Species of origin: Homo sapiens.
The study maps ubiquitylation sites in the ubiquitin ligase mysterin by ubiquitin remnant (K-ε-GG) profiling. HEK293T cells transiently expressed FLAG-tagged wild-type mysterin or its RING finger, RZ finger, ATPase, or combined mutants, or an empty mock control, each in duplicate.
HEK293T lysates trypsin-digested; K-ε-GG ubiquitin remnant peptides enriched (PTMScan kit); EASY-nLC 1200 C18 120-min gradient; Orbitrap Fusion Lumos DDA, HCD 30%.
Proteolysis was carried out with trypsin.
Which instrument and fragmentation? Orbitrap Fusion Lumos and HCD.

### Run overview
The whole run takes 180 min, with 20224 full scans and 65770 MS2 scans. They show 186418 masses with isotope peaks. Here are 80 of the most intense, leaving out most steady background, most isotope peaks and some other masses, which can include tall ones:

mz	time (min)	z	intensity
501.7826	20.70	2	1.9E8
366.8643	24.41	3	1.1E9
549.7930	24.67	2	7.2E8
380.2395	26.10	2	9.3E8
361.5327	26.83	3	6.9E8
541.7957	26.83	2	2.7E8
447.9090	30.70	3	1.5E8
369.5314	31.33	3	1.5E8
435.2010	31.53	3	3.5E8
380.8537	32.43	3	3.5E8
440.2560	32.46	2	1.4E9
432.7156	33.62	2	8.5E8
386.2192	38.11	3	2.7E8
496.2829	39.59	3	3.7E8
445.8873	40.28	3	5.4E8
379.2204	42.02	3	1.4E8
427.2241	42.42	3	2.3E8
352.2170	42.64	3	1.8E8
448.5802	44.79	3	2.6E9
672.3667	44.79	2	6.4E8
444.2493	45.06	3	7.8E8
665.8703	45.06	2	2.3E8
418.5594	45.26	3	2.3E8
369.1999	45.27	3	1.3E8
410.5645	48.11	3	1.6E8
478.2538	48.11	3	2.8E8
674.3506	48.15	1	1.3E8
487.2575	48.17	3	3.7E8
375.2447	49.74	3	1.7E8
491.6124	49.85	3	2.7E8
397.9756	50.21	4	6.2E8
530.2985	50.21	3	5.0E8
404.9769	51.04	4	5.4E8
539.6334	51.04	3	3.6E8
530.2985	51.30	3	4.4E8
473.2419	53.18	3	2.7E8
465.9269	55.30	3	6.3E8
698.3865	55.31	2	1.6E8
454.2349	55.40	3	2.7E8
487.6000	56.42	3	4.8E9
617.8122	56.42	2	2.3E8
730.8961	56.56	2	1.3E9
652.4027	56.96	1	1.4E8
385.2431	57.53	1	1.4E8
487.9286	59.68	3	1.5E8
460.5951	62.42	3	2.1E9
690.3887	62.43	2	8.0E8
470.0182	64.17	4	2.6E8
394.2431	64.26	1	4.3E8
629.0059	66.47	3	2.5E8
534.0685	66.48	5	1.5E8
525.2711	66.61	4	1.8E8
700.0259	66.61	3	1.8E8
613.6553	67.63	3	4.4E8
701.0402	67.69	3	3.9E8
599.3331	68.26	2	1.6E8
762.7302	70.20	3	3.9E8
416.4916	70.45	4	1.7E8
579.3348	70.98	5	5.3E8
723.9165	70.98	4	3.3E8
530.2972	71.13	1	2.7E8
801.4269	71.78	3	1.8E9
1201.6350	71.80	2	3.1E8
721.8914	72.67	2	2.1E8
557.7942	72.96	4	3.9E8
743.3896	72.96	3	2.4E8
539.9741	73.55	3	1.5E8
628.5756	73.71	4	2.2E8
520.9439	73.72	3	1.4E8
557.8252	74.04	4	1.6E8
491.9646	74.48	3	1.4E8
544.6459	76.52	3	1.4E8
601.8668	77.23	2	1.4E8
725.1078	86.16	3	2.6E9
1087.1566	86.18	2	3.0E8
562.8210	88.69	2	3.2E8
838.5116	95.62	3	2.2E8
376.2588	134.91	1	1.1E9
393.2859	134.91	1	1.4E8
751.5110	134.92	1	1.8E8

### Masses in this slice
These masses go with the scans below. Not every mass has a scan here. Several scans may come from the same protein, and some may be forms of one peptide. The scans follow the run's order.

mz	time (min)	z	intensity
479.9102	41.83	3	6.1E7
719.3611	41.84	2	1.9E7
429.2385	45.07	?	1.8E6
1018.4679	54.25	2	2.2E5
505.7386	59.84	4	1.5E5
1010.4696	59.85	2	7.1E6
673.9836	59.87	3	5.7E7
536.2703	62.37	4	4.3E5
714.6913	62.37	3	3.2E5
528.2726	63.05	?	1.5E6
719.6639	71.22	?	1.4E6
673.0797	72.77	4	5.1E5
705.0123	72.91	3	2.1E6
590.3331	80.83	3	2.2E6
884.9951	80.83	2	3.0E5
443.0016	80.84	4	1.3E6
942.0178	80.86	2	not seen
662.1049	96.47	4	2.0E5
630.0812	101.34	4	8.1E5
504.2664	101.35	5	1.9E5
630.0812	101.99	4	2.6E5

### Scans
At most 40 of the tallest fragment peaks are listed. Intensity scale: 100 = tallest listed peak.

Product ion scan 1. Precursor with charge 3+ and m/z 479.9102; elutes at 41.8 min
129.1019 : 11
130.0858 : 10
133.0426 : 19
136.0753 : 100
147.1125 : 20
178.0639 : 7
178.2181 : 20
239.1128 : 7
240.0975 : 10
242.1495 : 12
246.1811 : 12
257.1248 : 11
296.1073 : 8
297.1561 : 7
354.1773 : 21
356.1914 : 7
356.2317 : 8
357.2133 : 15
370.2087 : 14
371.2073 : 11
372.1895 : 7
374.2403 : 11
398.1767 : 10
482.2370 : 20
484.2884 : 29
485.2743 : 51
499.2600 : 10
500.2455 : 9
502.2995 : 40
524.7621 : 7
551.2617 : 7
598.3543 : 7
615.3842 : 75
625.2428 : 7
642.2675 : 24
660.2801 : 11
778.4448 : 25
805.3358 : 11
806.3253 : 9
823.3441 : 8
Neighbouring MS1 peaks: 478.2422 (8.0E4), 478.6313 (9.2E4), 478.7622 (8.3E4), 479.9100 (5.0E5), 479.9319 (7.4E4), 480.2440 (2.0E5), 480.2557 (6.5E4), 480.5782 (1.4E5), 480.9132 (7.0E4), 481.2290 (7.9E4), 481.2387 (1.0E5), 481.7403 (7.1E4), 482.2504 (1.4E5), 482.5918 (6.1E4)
Putative peptide: EK[+114.0429]QC[+57.0215]YLQQVK
Probability: 0.99
Next best: -
Interpreted peaks:
y1 147.1125
y2 246.1811
y3 374.2403
y4 502.2995
y5 615.3842
y6 778.4448
b2 372.1895
b3 500.2455
b4 660.2801
b5 823.3441
y1-18 129.1019
y1-17 130.0858
y3-18 356.2317
y3-17 357.2133
y4-18 484.2884
y4-17 485.2743
y5-17 598.3543
b2-18 354.1773
b3-18 482.2370
b4-18 642.2675
b5-18 805.3358
b5-17 806.3253
internal-LQ 242.1495
internal-QQ 257.1248
internal-QQV 356.1914
internal-LQQ 370.2087
internal-K[+114.0429]Q 371.2073
C(cam) immonium 133.0426
Y immonium 136.0753

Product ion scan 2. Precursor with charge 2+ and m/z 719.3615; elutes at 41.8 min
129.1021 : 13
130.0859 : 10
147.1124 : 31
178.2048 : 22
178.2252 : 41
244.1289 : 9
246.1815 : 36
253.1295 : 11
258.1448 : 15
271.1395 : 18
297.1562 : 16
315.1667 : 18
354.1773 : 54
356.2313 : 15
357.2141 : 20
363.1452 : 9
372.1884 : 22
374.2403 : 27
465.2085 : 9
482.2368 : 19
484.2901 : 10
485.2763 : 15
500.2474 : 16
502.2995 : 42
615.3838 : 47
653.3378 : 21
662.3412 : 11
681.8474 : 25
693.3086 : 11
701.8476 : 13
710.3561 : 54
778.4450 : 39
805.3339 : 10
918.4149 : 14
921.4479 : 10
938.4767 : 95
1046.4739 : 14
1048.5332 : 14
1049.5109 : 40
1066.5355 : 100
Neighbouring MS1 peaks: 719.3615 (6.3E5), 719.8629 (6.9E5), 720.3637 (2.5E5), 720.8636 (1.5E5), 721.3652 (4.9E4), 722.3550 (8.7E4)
Same neutral mass as scan 1, in a different charge state and at about the same time. Recurring here: that scan's b2, b3, y1, y2, y3, y4, y5 and y6.
Putative peptide: EK[+114.0429]QC[+57.0215]YLQQVK
Probability: 0.99
Next best: -
Interpreted peaks:
y1 147.1124
y2 246.1815
y3 374.2403
y4 502.2995
y5 615.3838
y6 778.4450
y7 938.4767
y8 1066.5355
b2 372.1884
b3 500.2474
y1-18 129.1021
y1-17 130.0859
y3-18 356.2313
y3-17 357.2141
y4-18 484.2901
y4-17 485.2763
y7-17 921.4479
y8-17 1049.5109
b2-18 354.1773
b3-18 482.2368
b5-18 805.3339
b6-18 918.4149
b7-18 1046.4739
precursor-18^2 710.3561

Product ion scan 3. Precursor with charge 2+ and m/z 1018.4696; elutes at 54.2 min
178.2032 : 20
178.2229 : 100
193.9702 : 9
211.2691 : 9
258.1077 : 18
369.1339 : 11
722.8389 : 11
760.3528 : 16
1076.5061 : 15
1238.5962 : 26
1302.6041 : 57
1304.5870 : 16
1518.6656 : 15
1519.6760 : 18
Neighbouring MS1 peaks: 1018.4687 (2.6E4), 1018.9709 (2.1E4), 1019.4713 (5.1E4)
Putative peptide: AADFLSEPEGGPEM[+15.9949]AK[+114.0429]EK
Probability: 0.55
Next best: -
Interpreted peaks:
y9 1076.5061
y11 1302.6041
b3 258.1077
b15 1518.6656
y11-64 1238.5962
b15+i 1519.6760

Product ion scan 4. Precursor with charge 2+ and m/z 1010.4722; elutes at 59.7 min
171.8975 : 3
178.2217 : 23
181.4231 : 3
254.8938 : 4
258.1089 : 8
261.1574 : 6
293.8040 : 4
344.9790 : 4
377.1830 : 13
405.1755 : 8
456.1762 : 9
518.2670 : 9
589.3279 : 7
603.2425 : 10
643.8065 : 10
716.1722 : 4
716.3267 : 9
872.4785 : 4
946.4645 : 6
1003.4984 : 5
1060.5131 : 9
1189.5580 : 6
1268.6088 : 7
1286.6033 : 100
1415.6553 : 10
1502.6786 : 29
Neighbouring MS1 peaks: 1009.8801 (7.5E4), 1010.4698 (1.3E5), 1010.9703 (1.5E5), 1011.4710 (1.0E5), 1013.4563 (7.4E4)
Putative peptide: AADFLSEPEGGPEMAK[+114.0429]EK
Probability: 0.98
Next best: -
Interpreted peaks:
y4 589.3279
y7 946.4645
y8 1003.4984
y9 1060.5131
y10 1189.5580
y11 1286.6033
y11^2 643.8065
y12 1415.6553
y13 1502.6786
b3 258.1089
b4 405.1755
b5 518.2670
y11-18 1268.6088
b7-18 716.3267
a4 377.1830

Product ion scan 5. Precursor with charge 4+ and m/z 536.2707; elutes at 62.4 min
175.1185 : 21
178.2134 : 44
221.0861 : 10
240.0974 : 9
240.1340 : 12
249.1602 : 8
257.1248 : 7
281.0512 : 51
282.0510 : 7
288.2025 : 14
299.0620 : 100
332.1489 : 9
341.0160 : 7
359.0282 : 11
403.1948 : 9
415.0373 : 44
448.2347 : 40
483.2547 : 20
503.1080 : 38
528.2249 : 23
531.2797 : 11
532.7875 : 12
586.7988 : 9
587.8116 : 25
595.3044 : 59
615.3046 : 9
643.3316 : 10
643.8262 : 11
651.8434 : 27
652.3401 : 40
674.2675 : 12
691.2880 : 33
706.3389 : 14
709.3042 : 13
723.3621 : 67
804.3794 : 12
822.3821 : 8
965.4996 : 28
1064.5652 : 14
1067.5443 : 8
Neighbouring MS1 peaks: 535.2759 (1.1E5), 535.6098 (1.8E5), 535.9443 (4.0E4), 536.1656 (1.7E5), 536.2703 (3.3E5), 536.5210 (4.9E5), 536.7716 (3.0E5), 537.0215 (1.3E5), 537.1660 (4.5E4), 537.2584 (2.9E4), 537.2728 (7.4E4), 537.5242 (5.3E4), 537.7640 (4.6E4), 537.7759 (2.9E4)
Putative peptide: EKQC[+57.0215]YLQQVK[+114.0429]QFC[+57.0215]IR
Probability: 0.99
Next best: -
Interpreted peaks:
y1 175.1185
y2 288.2025
y3 448.2347
y4 595.3044
y5 723.3621
y6 965.4996
y6^2 483.2547
y7 1064.5652
y7^2 532.7875
b5 709.3042
b6 822.3821
y5-17 706.3389
y9-17^2 652.3401
b2-18 240.1340
b4-18 528.2249
b5-18 691.2880
b6-18 804.3794
internal-QQ 257.1248

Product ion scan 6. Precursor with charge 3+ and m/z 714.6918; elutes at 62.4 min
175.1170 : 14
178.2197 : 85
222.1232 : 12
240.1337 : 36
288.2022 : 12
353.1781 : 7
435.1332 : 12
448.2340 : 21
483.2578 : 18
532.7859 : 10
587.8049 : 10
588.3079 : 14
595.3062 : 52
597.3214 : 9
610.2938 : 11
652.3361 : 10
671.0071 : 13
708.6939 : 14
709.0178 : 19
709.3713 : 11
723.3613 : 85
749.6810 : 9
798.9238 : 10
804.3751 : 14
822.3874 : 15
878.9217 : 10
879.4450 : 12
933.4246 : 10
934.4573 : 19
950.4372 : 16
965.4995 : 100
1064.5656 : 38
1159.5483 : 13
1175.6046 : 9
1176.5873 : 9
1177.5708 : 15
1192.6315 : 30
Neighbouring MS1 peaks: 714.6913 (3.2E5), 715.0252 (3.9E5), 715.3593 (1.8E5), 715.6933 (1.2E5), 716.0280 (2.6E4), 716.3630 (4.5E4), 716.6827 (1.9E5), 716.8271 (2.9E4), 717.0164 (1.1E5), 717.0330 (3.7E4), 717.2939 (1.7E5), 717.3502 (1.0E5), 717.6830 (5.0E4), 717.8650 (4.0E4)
Same neutral mass as scan 5, in a different charge state and at about the same time. Recurring here: scan 5's y2, y3, y4, y5, y6, y6^2, y7 and y7^2.
Putative peptide: EKQC[+57.0215]YLQQVK[+114.0429]QFC[+57.0215]IR
Probability: 0.99
Next best: -
Interpreted peaks:
y1 175.1170
y2 288.2022
y3 448.2340
y4 595.3062
y5 723.3613
y6 965.4995
y6^2 483.2578
y7 1064.5656
y7^2 532.7859
y8 1192.6315
y11^2 798.9238
y12^2 878.9217
b6 822.3874
b7 950.4372
b9 1177.5708
y8-17 1175.6046
y8-17^2 588.3079
y9-17^2 652.3361
y13-17^2 934.4573
b2-18 240.1337
b6-18 804.3751
b7-17 933.4246
b9-18 1159.5483
precursor-18^3 708.6939
precursor-17^3 709.0178

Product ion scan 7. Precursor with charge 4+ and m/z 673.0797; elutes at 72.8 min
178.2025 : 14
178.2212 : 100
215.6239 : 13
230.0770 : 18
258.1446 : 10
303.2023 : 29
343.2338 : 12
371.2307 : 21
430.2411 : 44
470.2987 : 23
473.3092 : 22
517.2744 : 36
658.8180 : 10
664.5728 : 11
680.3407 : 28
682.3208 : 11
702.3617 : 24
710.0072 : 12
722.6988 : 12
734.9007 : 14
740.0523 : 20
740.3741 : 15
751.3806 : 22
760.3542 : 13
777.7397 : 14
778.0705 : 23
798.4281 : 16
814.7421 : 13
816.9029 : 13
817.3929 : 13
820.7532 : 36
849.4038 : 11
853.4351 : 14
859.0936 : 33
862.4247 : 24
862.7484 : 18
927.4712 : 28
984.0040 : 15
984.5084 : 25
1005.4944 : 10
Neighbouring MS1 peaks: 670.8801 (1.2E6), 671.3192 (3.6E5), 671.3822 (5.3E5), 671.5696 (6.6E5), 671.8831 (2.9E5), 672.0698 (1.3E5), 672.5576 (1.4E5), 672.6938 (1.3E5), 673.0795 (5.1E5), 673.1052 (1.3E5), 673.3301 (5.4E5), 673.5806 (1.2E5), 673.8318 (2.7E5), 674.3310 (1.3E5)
Putative peptide: NDELNHLEEEGRFLK[+114.0429]AYSPASR
Probability: 0.99
Next best: -
Interpreted peaks:
y4 430.2411
y4^2 215.6239
y5 517.2744
y6 680.3407
y7 751.3806
y13^2 798.4281
y15^2 927.4712
y16^2 984.0040
y18^3 740.0523
y19^3 777.7397
y20^3 820.7532
y21^3 859.0936
b2 230.0770
b16^2 1005.4944
y19^3+i 778.0705
y16^2+i 984.5084

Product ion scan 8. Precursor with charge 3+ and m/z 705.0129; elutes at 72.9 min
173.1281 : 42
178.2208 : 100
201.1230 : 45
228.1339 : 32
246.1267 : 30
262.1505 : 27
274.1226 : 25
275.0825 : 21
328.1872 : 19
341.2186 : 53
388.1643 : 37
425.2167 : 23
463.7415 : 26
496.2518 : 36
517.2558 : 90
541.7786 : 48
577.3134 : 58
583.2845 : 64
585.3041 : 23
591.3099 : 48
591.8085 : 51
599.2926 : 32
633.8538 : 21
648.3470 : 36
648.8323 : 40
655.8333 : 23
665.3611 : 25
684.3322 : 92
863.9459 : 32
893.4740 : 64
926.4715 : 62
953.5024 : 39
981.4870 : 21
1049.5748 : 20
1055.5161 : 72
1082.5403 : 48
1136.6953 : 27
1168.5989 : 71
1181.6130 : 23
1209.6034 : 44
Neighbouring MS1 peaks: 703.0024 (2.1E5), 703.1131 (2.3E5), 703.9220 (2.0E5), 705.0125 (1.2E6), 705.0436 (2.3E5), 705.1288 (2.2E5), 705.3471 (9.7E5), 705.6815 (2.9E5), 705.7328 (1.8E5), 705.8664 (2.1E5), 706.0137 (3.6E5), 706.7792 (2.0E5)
Putative peptide: INC[+57.0215]LEDSILEK[+114.0429]TSAYSR
Probability: 0.99
Next best: -
Interpreted peaks:
y2 262.1505
y3 425.2167
y4 496.2518
y5 583.2845
y6 684.3322
y7 926.4715
y7^2 463.7415
y8 1055.5161
y9 1168.5989
b2 228.1339
b3 388.1643

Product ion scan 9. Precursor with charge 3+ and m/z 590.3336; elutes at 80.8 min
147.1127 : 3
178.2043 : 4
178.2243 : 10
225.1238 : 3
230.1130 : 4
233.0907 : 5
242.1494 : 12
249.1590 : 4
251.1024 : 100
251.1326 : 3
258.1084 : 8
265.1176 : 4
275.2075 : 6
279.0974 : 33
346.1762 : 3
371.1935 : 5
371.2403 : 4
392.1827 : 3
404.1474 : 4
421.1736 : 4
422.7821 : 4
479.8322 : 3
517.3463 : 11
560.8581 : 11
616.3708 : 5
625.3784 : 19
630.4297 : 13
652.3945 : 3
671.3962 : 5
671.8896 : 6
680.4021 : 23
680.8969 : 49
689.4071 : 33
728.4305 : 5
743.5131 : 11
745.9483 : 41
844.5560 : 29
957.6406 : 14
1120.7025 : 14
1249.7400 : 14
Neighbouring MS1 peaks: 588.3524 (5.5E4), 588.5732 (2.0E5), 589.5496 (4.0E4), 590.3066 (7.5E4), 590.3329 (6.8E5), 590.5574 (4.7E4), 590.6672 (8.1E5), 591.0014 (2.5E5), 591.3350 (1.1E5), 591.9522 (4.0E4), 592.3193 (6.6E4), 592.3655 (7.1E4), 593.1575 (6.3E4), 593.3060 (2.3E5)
Putative peptide: DYIQEYLTLLK[+114.0429]KK
Probability: 0.80
Next best: DYIQEYLTLLKK[+114.0429]K (prob. 0.15)
Positional isomers that this scan does not fully resolve.
Interpreted peaks (top candidate):
y1 147.1127
y2 275.2075
y3 517.3463
y4 630.4297
y5 743.5131
y6 844.5560
y6^2 422.7821
y7 957.6406
y8 1120.7025
y8^2 560.8581
y9 1249.7400
y9^2 625.3784
y10^2 689.4071
y11^2 745.9483
b2 279.0974
b3 392.1827
y9-18^2 616.3708
y10-18^2 680.4021
y10-17^2 680.8969
a2 251.1024
internal-QE-28 230.1130
internal-IQ 242.1494
internal-QE 258.1084
internal-IQE 371.1935
internal-K[+114.0429]K 371.2403
internal-QEY 421.1736

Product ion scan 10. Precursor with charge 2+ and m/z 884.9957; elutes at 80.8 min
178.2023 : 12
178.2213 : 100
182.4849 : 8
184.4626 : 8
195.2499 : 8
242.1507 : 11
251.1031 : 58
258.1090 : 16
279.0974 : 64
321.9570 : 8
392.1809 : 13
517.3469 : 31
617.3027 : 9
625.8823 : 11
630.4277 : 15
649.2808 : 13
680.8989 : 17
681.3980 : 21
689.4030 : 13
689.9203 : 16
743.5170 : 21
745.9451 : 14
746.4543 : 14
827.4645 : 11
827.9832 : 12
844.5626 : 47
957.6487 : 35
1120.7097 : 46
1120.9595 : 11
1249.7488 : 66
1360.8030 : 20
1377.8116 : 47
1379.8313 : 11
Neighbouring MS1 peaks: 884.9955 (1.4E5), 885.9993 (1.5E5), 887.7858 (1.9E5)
Putative peptide: DYIQEYLTLLKK[+114.0429]K
Probability: 0.50
Next best: DYIQEYLTLLK[+114.0429]KK (prob. 0.40)
Positional isomers that this scan does not fully resolve.
Interpreted peaks (top candidate):
y3 517.3469
y4 630.4277
y5 743.5170
y6 844.5626
y7 957.6487
y8 1120.7097
y9 1249.7488
y10 1377.8116
y10^2 689.4030
y11^2 745.9451
b2 279.0974
b3 392.1809
b5 649.2808
y10-17 1360.8030
y10-17^2 680.8989
a2 251.1031
internal-IQ 242.1507
internal-QE 258.1090
y10-17^2+i 681.3980

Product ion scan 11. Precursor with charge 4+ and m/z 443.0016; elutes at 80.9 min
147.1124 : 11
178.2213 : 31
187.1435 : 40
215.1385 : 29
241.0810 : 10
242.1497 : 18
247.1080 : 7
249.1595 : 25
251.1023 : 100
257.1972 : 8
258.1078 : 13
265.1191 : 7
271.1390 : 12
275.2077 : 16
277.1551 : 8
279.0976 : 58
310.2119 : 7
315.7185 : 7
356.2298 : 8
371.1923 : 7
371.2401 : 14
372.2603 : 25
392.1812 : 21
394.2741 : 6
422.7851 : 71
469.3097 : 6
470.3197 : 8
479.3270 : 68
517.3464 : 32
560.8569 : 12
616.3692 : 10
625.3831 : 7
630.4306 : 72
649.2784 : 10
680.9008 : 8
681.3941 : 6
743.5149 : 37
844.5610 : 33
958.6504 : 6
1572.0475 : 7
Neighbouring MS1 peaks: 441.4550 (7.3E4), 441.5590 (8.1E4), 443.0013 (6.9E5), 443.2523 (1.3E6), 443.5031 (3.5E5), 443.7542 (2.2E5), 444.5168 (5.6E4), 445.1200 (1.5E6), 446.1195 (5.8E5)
Putative peptide: DYIQEYLTLLK[+114.0429]KK
Probability: 0.98
Next best: -
Interpreted peaks:
y1 147.1124
y2 275.2077
y3 517.3464
y4 630.4306
y4^2 315.7185
y5 743.5149
y5^2 372.2603
y6 844.5610
y6^2 422.7851
y7^2 479.3270
y8^2 560.8569
y9^2 625.3831
b2 279.0976
b3 392.1812
b5 649.2784
y2-18 257.1972
y7-18^2 470.3197
y9-18^2 616.3692
y10-17^2 680.9008
a2 251.1023
internal-LT-28 187.1435
internal-LT 215.1385
internal-IQ 242.1497
internal-YI-28 249.1595
internal-QE 258.1078
internal-YI 277.1551
internal-LK[+114.0429] 356.2298
internal-IQE 371.1923
internal-K[+114.0429]K 371.2401
internal-LLK[+114.0429] 469.3097

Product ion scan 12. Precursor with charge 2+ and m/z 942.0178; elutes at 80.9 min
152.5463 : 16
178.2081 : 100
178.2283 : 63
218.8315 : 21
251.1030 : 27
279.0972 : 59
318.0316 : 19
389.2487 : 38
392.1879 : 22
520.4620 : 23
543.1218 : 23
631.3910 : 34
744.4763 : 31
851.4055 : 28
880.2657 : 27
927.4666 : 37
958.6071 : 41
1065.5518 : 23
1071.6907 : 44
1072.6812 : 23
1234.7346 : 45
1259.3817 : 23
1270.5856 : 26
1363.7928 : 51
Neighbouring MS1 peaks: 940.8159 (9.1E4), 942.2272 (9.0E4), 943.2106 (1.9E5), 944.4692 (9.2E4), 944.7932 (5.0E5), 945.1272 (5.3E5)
Against scan 11, this peptide measures about 114.04 Da heavier. Shared peaks include that scan's b2 and b3. Moved by the same mass: that scan's y2 to 389.2487, y3 to 631.3910, y4 to 744.4763, y6 to 958.6071.
Putative peptide: DYIQEYLTLLK[+114.0429]K[+114.0429]K
Probability: 0.85
Next best: DYIQEYLTLLK[+114.0429]KK[+114.0429] (prob. 0.05)
Positional isomers that this scan does not fully resolve.
Interpreted peaks (top candidate):
y2 389.2487
y3 631.3910
y4 744.4763
y6 958.6071
y7 1071.6907
y8 1234.7346
y9 1363.7928
b2 279.0972
b3 392.1879
a2 251.1030

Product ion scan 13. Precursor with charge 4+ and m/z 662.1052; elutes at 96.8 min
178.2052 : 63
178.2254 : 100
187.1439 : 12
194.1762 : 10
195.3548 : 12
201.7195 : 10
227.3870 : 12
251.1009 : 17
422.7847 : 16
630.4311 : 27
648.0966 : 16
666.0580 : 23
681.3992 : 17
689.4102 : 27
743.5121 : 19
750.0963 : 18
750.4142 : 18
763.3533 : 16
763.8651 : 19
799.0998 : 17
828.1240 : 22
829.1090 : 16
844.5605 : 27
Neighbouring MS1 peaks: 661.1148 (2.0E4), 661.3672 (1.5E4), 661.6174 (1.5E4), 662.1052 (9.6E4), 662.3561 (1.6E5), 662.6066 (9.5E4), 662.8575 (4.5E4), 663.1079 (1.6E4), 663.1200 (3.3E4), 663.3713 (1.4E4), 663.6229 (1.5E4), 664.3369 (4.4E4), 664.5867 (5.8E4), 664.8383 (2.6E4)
Putative peptide: YSFHDVKDYIQEYLTLLK[+114.0429]KK
Probability: 0.45
Next best: YSFHDVKDYIQEYLTLLKK[+114.0429]K (prob. 0.40)
Positional isomers that this scan does not fully resolve.
Interpreted peaks (top candidate):
y4 630.4311
y5 743.5121
y6 844.5605
y6^2 422.7847
y10^2 689.4102
y15^3 666.0580
y17^3 750.0963
y18^3 799.0998
y19^3 828.1240
b2 251.1009
b12^2 763.3533

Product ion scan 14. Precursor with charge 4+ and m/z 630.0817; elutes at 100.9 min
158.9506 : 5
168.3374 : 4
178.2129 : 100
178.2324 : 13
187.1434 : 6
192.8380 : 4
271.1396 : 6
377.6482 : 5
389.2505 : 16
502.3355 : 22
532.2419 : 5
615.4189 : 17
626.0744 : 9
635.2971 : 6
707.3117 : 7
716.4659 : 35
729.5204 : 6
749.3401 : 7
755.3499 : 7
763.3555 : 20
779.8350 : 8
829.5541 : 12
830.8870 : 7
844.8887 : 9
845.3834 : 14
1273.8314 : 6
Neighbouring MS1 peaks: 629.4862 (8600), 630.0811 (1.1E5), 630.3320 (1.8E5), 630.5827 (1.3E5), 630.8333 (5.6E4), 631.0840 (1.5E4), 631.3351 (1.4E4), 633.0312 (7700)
Putative peptide: YSFHDVKDYIQEYLTLLK[+114.0429]K
Probability: 0.85
Next best: YSFHDVKDYIQEYLTLLKK[+114.0429] (prob. 0.05)
Positional isomers that this scan does not fully resolve.
Interpreted peaks (top candidate):
y2 389.2505
y3 502.3355
y4 615.4189
y5 716.4659
y6 829.5541
b6 749.3401
b12^2 763.3555
b13^2 844.8887
b13^2+i 845.3834

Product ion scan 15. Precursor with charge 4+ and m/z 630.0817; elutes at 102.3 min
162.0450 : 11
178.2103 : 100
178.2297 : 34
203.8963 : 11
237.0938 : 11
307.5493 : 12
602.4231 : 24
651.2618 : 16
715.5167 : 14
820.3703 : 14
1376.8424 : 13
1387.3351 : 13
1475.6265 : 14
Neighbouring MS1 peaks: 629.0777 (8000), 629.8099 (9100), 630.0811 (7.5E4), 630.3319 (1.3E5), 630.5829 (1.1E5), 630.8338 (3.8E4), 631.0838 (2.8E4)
Putative peptide: YSFHDVK[+114.0429]DYIQEYLTLLKK
Probability: 0.60
Next best: -
Interpreted peaks:
y5 602.4231
y6 715.5167
b12^2 820.3703

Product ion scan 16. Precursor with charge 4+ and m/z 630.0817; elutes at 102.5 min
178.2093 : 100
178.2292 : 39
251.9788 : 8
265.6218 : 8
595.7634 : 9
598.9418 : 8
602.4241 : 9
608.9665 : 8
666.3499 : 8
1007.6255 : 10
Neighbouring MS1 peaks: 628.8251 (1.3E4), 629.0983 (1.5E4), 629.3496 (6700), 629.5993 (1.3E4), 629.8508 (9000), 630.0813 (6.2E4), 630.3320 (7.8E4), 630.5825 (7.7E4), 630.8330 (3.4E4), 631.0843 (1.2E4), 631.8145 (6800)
Putative peptide: YSFHDVK[+114.0429]DYIQEYLTLLKK
Probability: 0.60
Next best: -
Interpreted peaks:
y5 602.4241
y8 1007.6255

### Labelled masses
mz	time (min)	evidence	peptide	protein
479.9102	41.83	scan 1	EK[+114.0429]QC[+57.0215]YLQQVK	RNF213
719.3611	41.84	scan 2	EK[+114.0429]QC[+57.0215]YLQQVK	RNF213
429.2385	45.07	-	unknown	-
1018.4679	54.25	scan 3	AADFLSEPEGGPEM[+15.9949]AK[+114.0429]EK (uncertain)	RNF213, if the peptide is right
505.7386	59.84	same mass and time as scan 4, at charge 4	AADFLSEPEGGPEMAK[+114.0429]EK	RNF213
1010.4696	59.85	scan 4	AADFLSEPEGGPEMAK[+114.0429]EK	RNF213
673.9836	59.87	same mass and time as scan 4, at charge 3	AADFLSEPEGGPEMAK[+114.0429]EK	RNF213
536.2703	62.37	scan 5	EKQC[+57.0215]YLQQVK[+114.0429]QFC[+57.0215]IR	RNF213
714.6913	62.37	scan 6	EKQC[+57.0215]YLQQVK[+114.0429]QFC[+57.0215]IR	RNF213
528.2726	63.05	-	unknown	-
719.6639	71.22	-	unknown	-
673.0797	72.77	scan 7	NDELNHLEEEGRFLK[+114.0429]AYSPASR	RNF213
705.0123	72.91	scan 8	INC[+57.0215]LEDSILEK[+114.0429]TSAYSR	RNF213
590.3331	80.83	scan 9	DYIQEYLTLLK[+114.0429]KK (site uncertain)	RNF213
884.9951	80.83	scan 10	DYIQEYLTLLKK[+114.0429]K (site uncertain)	RNF213
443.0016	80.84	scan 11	DYIQEYLTLLK[+114.0429]KK	RNF213
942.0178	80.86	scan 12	DYIQEYLTLLK[+114.0429]K[+114.0429]K (site uncertain)	RNF213
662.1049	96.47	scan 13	YSFHDVKDYIQEYLTLLK[+114.0429]KK (site uncertain)	RNF213
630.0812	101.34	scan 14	YSFHDVKDYIQEYLTLLK[+114.0429]K (site uncertain)	RNF213
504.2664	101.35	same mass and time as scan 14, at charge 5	YSFHDVKDYIQEYLTLLK[+114.0429]K (site uncertain)	RNF213
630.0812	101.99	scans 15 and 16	YSFHDVK[+114.0429]DYIQEYLTLLKK (uncertain)	RNF213, if the peptide is right

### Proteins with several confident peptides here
- Scans 1, 2, 4, 5, 6, 7, 8, 9, 10, 11, 12, 13 and 14: 8 peptides of E3 ubiquitin-protein ligase RNF213 (RNF213, Q63HN8). These scans cover residues 4141-4160, 4175-4213 and 4239-4269 of its 5207 residues. Scans 3, 15 and 16 may belong here too.